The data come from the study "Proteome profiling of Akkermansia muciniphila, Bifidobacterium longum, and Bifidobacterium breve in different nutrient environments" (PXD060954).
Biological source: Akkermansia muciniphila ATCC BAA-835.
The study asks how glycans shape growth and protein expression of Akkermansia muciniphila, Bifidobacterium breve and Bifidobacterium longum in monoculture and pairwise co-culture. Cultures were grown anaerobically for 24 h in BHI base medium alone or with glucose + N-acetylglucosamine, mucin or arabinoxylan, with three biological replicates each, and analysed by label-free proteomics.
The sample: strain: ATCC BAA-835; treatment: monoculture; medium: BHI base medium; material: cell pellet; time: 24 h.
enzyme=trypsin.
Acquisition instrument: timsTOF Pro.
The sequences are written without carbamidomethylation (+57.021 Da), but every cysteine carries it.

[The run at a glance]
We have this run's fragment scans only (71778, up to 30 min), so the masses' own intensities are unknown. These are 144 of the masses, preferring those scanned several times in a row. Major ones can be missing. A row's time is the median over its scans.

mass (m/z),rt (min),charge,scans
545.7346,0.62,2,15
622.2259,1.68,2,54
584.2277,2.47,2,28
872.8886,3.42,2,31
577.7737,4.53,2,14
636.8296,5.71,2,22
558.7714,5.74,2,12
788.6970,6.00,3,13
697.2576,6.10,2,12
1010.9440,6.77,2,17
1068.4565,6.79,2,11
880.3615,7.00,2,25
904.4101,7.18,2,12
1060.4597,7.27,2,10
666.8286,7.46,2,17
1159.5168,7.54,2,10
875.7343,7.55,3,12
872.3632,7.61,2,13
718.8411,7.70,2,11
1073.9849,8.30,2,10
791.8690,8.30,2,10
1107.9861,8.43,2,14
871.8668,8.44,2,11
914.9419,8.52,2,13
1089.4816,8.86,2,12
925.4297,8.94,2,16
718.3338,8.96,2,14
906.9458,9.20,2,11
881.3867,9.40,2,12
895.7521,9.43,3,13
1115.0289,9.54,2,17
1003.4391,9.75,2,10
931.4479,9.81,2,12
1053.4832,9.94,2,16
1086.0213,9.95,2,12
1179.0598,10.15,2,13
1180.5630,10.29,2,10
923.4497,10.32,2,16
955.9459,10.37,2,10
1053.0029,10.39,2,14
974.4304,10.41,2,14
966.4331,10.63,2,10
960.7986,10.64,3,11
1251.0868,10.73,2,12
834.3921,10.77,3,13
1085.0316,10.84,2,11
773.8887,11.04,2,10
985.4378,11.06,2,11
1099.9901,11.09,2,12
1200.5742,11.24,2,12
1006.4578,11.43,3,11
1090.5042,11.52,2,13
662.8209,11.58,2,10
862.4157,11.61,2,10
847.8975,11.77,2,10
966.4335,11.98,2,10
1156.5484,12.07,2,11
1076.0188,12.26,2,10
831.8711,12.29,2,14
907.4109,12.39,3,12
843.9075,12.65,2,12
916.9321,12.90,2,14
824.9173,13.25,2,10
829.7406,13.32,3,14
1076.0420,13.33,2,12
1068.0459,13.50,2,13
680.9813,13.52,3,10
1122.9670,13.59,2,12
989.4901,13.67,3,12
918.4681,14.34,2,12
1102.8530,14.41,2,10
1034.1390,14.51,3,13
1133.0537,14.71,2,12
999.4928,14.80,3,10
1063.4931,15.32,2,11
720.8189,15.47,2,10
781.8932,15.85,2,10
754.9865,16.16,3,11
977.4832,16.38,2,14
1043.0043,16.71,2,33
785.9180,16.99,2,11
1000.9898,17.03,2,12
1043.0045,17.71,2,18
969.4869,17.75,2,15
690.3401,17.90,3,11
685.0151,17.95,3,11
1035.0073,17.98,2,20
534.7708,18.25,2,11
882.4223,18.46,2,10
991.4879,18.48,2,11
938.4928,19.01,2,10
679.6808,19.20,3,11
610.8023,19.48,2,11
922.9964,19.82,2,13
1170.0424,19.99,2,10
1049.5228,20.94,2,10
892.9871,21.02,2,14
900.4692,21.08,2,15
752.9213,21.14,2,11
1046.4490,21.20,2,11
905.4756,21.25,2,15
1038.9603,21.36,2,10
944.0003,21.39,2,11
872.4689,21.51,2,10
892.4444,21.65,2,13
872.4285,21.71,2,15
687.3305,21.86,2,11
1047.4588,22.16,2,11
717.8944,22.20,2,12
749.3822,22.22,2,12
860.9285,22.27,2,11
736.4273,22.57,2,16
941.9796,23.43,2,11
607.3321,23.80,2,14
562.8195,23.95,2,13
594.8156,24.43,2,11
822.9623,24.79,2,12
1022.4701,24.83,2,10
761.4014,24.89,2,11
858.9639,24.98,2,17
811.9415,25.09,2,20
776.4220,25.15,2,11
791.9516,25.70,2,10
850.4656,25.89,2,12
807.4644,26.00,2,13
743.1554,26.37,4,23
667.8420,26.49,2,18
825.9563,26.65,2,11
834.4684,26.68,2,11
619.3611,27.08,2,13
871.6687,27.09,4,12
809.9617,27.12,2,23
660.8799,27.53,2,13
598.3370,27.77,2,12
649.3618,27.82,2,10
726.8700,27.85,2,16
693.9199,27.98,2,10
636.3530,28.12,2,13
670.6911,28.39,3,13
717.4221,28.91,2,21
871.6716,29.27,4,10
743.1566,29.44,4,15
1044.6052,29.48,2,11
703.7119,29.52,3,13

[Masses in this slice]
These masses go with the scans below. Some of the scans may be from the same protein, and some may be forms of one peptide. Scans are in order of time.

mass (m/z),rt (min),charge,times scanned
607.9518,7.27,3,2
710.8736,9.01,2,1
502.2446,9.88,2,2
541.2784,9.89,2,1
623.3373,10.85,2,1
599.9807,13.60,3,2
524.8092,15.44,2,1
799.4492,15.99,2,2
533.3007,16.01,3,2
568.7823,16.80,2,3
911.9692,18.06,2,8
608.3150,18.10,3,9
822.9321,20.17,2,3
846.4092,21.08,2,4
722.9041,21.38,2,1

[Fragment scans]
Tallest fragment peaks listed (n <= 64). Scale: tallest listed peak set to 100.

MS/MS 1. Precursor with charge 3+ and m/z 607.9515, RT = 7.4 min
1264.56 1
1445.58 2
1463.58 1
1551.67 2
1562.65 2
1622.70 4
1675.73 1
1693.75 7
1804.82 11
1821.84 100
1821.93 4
Peaks accounted for:
m/z 1264.56: y11
m/z 1551.67: y14
m/z 1622.70: y15
m/z 1693.75: y16
m/z 1463.58: b14
m/z 1562.65: b15
m/z 1675.73: b16
m/z 1445.58: b14-H2O
m/z 1821.84: parent
Hits:
1. KAASAEDRDDDDSSVIK (probable, 90%)

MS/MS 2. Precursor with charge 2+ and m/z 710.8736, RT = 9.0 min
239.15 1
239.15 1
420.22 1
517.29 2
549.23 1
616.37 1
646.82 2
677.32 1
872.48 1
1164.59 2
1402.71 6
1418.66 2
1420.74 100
Peaks accounted for:
m/z 517.29: y4
m/z 616.37: y5
m/z 872.48: y7
m/z 1164.59: y9
m/z 646.82: y10++
m/z 420.22: b3
m/z 677.32: b5
m/z 239.15: b2-H2O
m/z 1420.74: parent
Hits:
1. KQYEQQVEQIK (probable, 90%)

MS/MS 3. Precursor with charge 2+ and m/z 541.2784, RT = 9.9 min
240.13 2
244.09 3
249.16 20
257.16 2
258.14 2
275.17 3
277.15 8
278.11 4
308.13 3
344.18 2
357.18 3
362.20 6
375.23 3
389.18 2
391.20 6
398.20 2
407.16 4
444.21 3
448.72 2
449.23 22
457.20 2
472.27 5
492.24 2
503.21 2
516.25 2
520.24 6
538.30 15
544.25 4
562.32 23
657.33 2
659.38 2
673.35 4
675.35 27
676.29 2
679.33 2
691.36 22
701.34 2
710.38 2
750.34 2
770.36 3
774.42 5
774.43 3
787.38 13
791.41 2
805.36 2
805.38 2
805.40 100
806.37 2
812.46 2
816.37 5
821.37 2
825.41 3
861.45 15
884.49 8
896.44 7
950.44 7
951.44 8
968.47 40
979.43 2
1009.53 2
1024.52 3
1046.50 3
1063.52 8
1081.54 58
Peaks accounted for:
m/z 275.17: y2
m/z 362.20: y3
m/z 449.23: y4
m/z 562.32: y5
m/z 691.36: y6
m/z 805.40: y7
m/z 968.47: y8
m/z 277.15: b2
m/z 391.20: b3
m/z 520.24: b4
m/z 257.16: y2-H2O
m/z 258.14: y2-NH3
m/z 673.35: y6-H2O
m/z 951.44: y8-NH3
m/z 503.21: b4-NH3
m/z 249.16: a2
m/z 492.24: a4
m/z 1081.54: parent
m/z 244.09: int(NE)
m/z 278.11: int(YN)
m/z 357.18: int(NEL)
m/z 407.16: int(YNE)
m/z 444.21: int(NELS)
Hits:
1. IYNELSSQK (secure, 99%)

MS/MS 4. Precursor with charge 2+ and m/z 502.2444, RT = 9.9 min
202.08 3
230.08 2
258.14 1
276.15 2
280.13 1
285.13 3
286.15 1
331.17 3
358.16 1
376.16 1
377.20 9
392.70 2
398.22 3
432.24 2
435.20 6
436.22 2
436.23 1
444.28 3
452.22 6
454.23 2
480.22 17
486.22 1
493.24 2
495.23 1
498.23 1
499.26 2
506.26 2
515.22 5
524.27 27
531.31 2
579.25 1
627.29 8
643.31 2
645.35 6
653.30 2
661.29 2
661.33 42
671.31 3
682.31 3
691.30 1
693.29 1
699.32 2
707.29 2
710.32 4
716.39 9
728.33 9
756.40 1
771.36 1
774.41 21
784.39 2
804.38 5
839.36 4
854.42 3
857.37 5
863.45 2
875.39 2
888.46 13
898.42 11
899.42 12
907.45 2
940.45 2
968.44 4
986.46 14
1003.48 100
Peaks accounted for:
m/z 276.15: y2
m/z 377.20: y3
m/z 524.27: y4
m/z 661.33: y5
m/z 331.17: y5++
m/z 774.41: y6
m/z 888.46: y7
m/z 230.08: b2
m/z 480.22: b4
m/z 627.29: b5
m/z 728.33: b6
m/z 857.37: b7
m/z 258.14: y2-H2O
m/z 506.26: y4-H2O
m/z 643.31: y5-H2O
m/z 756.40: y6-H2O
m/z 436.22: y7-NH3++
m/z 710.32: b6-H2O
m/z 839.36: b7-H2O
m/z 202.08: a2
m/z 452.22: a4
m/z 493.24: parent-H2O++
m/z 1003.48: parent
m/z 285.13: int(HF)
m/z 398.22: int(LHF)
m/z 499.26: int(LHFT)
m/z 515.22: int(HFTE)
Hits:
1. DNLHFTEK (secure, 99%)

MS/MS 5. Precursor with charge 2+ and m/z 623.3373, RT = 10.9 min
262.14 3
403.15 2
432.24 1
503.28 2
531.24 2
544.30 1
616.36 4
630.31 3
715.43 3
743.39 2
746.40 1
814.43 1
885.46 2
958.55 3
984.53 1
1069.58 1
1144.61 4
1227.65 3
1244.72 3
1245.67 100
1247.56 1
Peaks accounted for:
m/z 262.14: y2
m/z 432.24: y4
m/z 503.28: y5
m/z 616.36: y6
m/z 715.43: y7
m/z 958.55: y9
m/z 544.30: y10++
m/z 1144.61: y11
m/z 403.15: b4
m/z 531.24: b5
m/z 630.31: b6
m/z 743.39: b7
m/z 814.43: b8
m/z 885.46: b9
m/z 984.53: b10
m/z 1069.58: y10-H2O
m/z 1245.67: parent
Hits:
1. TGEDKVIAAVDK (secure, 99%)

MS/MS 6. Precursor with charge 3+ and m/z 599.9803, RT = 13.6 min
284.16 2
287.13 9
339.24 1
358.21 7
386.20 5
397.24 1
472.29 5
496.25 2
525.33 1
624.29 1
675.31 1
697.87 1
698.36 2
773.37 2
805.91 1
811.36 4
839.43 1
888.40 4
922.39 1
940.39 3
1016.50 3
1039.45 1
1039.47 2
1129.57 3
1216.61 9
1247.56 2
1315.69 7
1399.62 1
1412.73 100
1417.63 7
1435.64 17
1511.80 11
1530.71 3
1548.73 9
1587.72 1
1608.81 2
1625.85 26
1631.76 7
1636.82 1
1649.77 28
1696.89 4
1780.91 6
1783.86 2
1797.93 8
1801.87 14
Peaks accounted for:
m/z 472.29: y4
m/z 773.37: y7
m/z 888.40: y8
m/z 1016.50: y9
m/z 1129.57: y10
m/z 1216.61: y11
m/z 1315.69: y12
m/z 1412.73: y13
m/z 1511.80: y14
m/z 1625.85: y15
m/z 1696.89: y16
m/z 287.13: b3
m/z 386.20: b4
m/z 358.21: y3-NH3
m/z 697.87: y13-H2O++
m/z 698.36: y13-NH3++
m/z 1608.81: y15-NH3
m/z 1797.93: parent
m/z 284.16: int(PVS)
m/z 397.24: int(PVSL)
Hits:
1. TANVPVSLKDDGEPISR (secure, 99%)

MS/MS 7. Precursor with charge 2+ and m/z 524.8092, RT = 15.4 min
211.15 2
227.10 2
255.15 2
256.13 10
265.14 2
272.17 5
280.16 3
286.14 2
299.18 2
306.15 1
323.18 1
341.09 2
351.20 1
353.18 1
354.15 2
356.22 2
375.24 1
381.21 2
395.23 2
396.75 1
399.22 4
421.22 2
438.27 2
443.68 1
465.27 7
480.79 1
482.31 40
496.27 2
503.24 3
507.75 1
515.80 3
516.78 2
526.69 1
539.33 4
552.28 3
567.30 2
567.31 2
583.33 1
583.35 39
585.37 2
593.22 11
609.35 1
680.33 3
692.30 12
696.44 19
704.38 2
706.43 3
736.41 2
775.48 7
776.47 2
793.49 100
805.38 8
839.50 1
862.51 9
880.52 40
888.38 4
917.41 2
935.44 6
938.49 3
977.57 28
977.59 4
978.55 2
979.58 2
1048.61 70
Peaks accounted for:
m/z 272.17: y2
m/z 482.31: y4
m/z 583.35: y5
m/z 696.44: y6
m/z 793.49: y7
m/z 880.52: y8
m/z 977.57: y9
m/z 256.13: b3
m/z 353.18: b4
m/z 567.31: b6
m/z 775.48: y7-H2O
m/z 776.47: y7-NH3
m/z 862.51: y8-H2O
m/z 515.80: parent-H2O++
m/z 1048.61: parent
m/z 395.23: int(PSPL)
m/z 399.22: int(SPLT)
Hits:
1. APSPLTPLPR (secure, 99%)

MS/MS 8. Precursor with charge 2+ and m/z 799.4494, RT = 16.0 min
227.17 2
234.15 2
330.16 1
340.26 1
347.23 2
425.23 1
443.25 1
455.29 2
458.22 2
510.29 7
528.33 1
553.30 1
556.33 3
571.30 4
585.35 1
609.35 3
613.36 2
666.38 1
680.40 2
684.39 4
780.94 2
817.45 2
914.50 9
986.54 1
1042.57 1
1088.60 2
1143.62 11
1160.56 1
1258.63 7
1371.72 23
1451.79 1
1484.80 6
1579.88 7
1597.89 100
Peaks accounted for:
m/z 234.15: y2
m/z 347.23: y3
m/z 510.29: y4
m/z 609.35: y5
m/z 680.40: y6
m/z 817.45: y7
m/z 914.50: y8
m/z 1042.57: y10
m/z 1143.62: y11
m/z 1258.63: y12
m/z 1371.72: y13
m/z 1484.80: y14
m/z 227.17: b2
m/z 340.26: b3
m/z 455.29: b4
m/z 556.33: b5
m/z 613.36: b6
m/z 684.39: b7
m/z 1088.60: b11
m/z 1451.79: b14
m/z 666.38: b7-H2O
m/z 1597.89: parent
m/z 330.16: int(LDT)
m/z 443.25: int(ILDT)
Hits:
1. IILDTGAPHAVYISK (secure, 99%)

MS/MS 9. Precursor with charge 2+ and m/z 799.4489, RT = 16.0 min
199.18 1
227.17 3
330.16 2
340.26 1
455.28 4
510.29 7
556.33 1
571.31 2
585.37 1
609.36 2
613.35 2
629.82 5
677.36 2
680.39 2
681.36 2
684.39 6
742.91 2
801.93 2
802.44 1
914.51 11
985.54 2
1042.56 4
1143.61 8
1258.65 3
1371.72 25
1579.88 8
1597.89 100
The same precursor as scan 8 and at about the same time. Shared peaks include that scan's y4, y5, y6, y8, y10, y11, y12 and y13.
Peaks accounted for:
m/z 510.29: y4
m/z 609.36: y5
m/z 680.39: y6
m/z 914.51: y8
m/z 985.54: y9
m/z 1042.56: y10
m/z 1143.61: y11
m/z 1258.65: y12
m/z 629.82: y12++
m/z 1371.72: y13
m/z 742.91: y14++
m/z 227.17: b2
m/z 340.26: b3
m/z 455.28: b4
m/z 556.33: b5
m/z 613.35: b6
m/z 684.39: b7
m/z 677.36: y13-H2O++
m/z 199.18: a2
m/z 1597.89: parent
m/z 330.16: int(LDT)
m/z 681.36: int(PHAVYI)
Hits:
1. IILDTGAPHAVYISK (secure, 99%)

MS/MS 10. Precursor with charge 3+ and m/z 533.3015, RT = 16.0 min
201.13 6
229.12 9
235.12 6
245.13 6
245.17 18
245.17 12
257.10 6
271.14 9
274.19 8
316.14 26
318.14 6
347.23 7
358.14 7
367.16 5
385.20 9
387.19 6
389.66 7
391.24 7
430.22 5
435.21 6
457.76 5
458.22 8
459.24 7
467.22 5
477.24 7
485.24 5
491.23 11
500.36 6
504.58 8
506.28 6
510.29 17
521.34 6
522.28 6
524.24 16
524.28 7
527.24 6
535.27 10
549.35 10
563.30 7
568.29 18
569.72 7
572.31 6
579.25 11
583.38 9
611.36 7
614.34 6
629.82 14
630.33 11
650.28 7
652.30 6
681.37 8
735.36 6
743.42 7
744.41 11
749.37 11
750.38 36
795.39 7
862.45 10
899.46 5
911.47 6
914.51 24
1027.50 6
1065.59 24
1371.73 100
Same neutral mass as scan 9, at another charge and at about the same time. The peaks in common include that scan's y4, y8, y12++ and y13.
Peaks accounted for:
m/z 347.23: y3
m/z 510.29: y4
m/z 914.51: y8
m/z 457.76: y8++
m/z 572.31: y11++
m/z 629.82: y12++
m/z 1371.73: y13
m/z 563.30: y11-H2O++
m/z 387.19: int(LDTG)
m/z 568.29: int(PHAVY)
m/z 681.37: int(PHAVYI)
Hits:
1. IILDTGAPHAVYISK (probable, 90%)

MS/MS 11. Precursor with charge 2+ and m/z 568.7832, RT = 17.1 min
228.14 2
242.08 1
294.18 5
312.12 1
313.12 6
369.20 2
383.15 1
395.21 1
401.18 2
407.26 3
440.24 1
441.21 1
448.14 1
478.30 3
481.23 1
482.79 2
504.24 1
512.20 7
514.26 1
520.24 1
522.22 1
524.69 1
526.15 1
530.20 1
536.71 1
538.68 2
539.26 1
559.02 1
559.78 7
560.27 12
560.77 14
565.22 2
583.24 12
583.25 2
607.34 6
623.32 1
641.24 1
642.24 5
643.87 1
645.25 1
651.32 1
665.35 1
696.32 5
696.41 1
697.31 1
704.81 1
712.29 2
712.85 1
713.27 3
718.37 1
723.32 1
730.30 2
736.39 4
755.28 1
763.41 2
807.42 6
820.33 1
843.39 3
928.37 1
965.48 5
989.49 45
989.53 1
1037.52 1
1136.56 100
Peaks accounted for:
m/z 294.18: y2
m/z 407.26: y3
m/z 478.30: y4
m/z 607.34: y5
m/z 736.39: y6
m/z 807.42: y7
m/z 989.49: y9
m/z 401.18: b4
m/z 730.30: b7
m/z 843.39: b8
m/z 718.37: y6-H2O
m/z 395.21: y7-H2O++
m/z 242.08: b2-NH3
m/z 313.12: b3-NH3
m/z 642.24: b6-NH3
m/z 712.29: b7-H2O
m/z 713.27: b7-NH3
m/z 559.78: parent-H2O++
m/z 560.27: parent-NH3++
m/z 1136.56: parent
m/z 560.77: parent-NH3++ 13C
Hits:
1. FQ[Ammonia-loss]AAEEALFK (favoured, 70%)

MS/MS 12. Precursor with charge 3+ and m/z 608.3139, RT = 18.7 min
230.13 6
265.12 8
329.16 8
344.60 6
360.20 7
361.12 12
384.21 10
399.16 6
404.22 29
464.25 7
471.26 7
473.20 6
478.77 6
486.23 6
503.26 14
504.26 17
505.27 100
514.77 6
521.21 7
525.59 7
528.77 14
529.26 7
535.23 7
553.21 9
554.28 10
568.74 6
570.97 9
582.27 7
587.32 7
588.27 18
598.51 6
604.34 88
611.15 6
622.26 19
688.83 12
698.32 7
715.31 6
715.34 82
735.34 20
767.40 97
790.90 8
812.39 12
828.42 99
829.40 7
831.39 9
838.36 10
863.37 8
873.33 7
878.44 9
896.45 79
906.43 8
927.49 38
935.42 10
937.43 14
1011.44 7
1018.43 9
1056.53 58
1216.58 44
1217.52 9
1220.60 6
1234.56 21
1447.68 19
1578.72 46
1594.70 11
Peaks accounted for:
m/z 404.22: y3
m/z 505.27: y4
m/z 604.34: y5
m/z 767.40: y6
m/z 384.21: y6++
m/z 896.45: y7
m/z 790.90: y13++
m/z 503.26: b4
m/z 715.34: b6
m/z 828.42: b7
m/z 927.49: b8
m/z 464.25: b8++
m/z 1056.53: b9
m/z 528.77: b9++
m/z 587.32: y5-NH3
m/z 878.44: y7-H2O
m/z 486.23: b4-NH3
m/z 698.32: b6-NH3
m/z 473.20: int(PYPD)
Hits:
1. KNPYPDLVEYVTTQR (secure, 99%)

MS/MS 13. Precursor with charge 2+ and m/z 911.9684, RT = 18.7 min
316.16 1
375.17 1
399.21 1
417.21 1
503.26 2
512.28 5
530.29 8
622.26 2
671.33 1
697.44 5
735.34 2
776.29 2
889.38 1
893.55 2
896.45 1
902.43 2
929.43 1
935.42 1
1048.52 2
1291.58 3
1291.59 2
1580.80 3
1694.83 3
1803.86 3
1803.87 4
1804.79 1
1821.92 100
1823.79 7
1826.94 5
Peaks accounted for:
m/z 896.45: y7
m/z 1580.80: y13
m/z 1694.83: y14
m/z 503.26: b4
Hits:
1. KNPYPDLVEYVTTQR (probable, 90%)
Looks chimeric with: DSAACEAALEALSECAR, 2+, precursor 912.40. Ions: y5 622.26, b8 776.29, b9 889.38, y8 935.42

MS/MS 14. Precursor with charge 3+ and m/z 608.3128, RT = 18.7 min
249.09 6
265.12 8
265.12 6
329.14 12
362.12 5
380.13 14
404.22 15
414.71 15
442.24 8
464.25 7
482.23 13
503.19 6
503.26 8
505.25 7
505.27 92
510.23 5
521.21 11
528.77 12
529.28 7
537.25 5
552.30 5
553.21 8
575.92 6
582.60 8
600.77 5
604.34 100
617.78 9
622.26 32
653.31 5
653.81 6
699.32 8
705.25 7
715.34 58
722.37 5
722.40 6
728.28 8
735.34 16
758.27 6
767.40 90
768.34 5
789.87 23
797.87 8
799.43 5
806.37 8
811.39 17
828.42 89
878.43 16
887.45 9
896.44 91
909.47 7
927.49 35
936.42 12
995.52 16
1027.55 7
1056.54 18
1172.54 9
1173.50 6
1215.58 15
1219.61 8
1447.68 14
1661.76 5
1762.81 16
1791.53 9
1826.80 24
The same precursor as scan 12 and at about the same time. The peaks in common include that scan's b8++, b9, b9++, y3, y4, y5, y6 and y7.
Peaks accounted for:
m/z 404.22: y3
m/z 505.27: y4
m/z 604.34: y5
m/z 767.40: y6
m/z 896.44: y7
m/z 995.52: y8
m/z 503.26: b4
m/z 715.34: b6
m/z 828.42: b7
m/z 414.71: b7++
m/z 927.49: b8
m/z 464.25: b8++
m/z 1056.54: b9
m/z 528.77: b9++
m/z 1219.61: b10
m/z 878.43: y7-H2O
m/z 811.39: b7-NH3
m/z 909.47: b8-H2O
Hits:
1. KNPYPDLVEYVTTQR (secure, 99%)

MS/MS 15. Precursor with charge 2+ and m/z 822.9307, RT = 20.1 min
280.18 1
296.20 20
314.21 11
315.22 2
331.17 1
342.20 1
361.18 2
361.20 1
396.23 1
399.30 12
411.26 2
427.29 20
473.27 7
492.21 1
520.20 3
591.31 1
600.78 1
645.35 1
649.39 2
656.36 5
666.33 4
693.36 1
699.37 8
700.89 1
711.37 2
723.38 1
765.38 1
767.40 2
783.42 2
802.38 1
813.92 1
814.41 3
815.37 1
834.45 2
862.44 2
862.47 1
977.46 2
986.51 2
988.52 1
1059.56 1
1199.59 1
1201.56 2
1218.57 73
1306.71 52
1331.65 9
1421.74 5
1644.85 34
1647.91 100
Peaks accounted for:
m/z 361.18: y3
m/z 699.37: y6
m/z 862.44: y7
m/z 977.46: y8
m/z 1218.57: y11
m/z 1331.65: y12
m/z 666.33: y12++
m/z 314.21: b3
m/z 427.29: b4
m/z 783.42: b8
m/z 600.78: y11-H2O++
m/z 296.20: b3-H2O
m/z 399.30: a4
m/z 813.92: parent-H2O++
m/z 1644.85: parent
m/z 411.26: int(SLIP)
m/z 520.20: int(PGSDY)
Hits:
1. LSLIPGSDYPQIADR (probable, 90%)

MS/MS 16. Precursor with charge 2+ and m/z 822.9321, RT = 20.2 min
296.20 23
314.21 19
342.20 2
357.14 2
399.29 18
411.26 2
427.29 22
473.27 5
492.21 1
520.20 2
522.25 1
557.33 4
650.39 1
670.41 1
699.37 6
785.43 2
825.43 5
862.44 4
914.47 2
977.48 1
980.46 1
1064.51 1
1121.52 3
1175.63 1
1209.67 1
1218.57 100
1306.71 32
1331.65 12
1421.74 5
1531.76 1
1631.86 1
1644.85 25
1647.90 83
Same precursor as scan 15 and at about the same time. Shared peaks include scan 15's b3, b4, y6, y7, y8, y11 and y12.
Peaks accounted for:
m/z 699.37: y6
m/z 862.44: y7
m/z 977.48: y8
m/z 1064.51: y9
m/z 1121.52: y10
m/z 1218.57: y11
m/z 1331.65: y12
m/z 1531.76: y14
m/z 314.21: b3
m/z 427.29: b4
m/z 296.20: b3-H2O
m/z 650.39: b7-H2O
m/z 399.29: a4
m/z 1644.85: parent
m/z 357.14: int(PGSD)
m/z 411.26: int(SLIP)
m/z 520.20: int(PGSDY)
Hits:
1. LSLIPGSDYPQIADR (secure, 99%)

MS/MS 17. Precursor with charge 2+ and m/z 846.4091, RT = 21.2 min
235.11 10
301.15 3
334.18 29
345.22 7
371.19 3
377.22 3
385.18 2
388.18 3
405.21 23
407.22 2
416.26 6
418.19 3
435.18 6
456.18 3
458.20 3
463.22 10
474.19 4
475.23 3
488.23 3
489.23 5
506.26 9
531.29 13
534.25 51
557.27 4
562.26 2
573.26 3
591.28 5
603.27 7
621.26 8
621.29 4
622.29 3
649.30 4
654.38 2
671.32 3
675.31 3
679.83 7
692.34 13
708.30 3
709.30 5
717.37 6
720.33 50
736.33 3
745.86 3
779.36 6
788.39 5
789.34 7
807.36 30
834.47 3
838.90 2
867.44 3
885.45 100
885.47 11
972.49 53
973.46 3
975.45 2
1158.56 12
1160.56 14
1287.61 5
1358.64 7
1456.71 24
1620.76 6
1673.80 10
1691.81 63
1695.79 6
Peaks accounted for:
m/z 345.22: y3
m/z 416.26: y4
m/z 531.29: y5
m/z 717.37: y6
m/z 788.39: y7
m/z 885.45: y8
m/z 972.49: y9
m/z 1158.56: y10
m/z 1287.61: y11
m/z 1358.64: y12
m/z 679.83: y12++
m/z 1620.76: y14
m/z 235.11: b2
m/z 334.18: b3
m/z 405.21: b4
m/z 534.25: b5
m/z 720.33: b6
m/z 807.36: b7
m/z 975.45: b9
m/z 867.44: y8-H2O
m/z 671.32: y12-NH3++
m/z 789.34: b7-H2O
m/z 377.22: a4
m/z 506.26: a5
m/z 692.34: a6
m/z 1691.81: parent
m/z 463.22: int(YVAE)
m/z 474.19: int(AEWS)
Hits:
1. AYVAEWSPAWDAGLR (secure, 99%)

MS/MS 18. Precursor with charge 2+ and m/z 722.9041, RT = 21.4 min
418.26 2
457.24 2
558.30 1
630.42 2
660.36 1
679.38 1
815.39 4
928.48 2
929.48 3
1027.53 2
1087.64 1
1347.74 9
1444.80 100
Peaks accounted for: nothing assigned
Hits: none found

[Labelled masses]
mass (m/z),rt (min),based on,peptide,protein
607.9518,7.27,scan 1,KAASAEDRDDDDSSVIK,Uncharacterized protein (B2ULS6)
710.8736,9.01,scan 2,KQYEQQVEQIK,Lipolytic protein G-D-S-L family (B2UL80)
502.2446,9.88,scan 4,DNLHFTEK,Lipolytic protein G-D-S-L family (B2UL80)
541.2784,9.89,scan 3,IYNELSSQK,Uncharacterized protein (B2ULS6)
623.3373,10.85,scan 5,TGEDKVIAAVDK,Uncharacterized protein (B2ULS6)
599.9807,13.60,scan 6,TANVPVSLKDDGEPISR,PDZ domain-containing protein (B2ULS0)
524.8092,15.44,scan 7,APSPLTPLPR,Lipolytic protein G-D-S-L family (B2UL80)
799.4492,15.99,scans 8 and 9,IILDTGAPHAVYISK,PDZ domain-containing protein (B2ULS0)
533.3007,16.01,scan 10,IILDTGAPHAVYISK,PDZ domain-containing protein (B2ULS0)
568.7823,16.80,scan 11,FQ[Ammonia-loss]AAEEALFK (uncertain),"Uncharacterized protein (B2ULS6), if the peptide is right"
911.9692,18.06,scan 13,KNPYPDLVEYVTTQR,PDZ domain-containing protein (B2ULS0)
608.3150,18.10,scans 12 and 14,KNPYPDLVEYVTTQR,PDZ domain-containing protein (B2ULS0)
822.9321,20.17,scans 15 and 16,LSLIPGSDYPQIADR,PDZ domain-containing protein (B2ULS0)
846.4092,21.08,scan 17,AYVAEWSPAWDAGLR,PDZ domain-containing protein (B2ULS0)
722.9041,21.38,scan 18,unknown,-

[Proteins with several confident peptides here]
- Scans 1, 3 and 5: 3 peptides of Uncharacterized protein (Amuc_0126, B2ULS6). These scans cover residues 717-737 and 751-767 of its 769 residues. Scan 11 may belong here too.
- Scans 2, 4 and 7: 3 peptides of Lipolytic protein G-D-S-L family (Amuc_0022, B2UL80). These scans cover residues 20-29, 37-47 and 211-218 of its 236 residues.
- Scans 6, 8, 9, 10, 12, 13, 14, 15, 16 and 17: 5 peptides of PDZ domain-containing protein (Amuc_0119, B2ULS0). These scans cover residues 86-102, 153-167, 172-186, 310-324 and 336-350 of its 439 residues.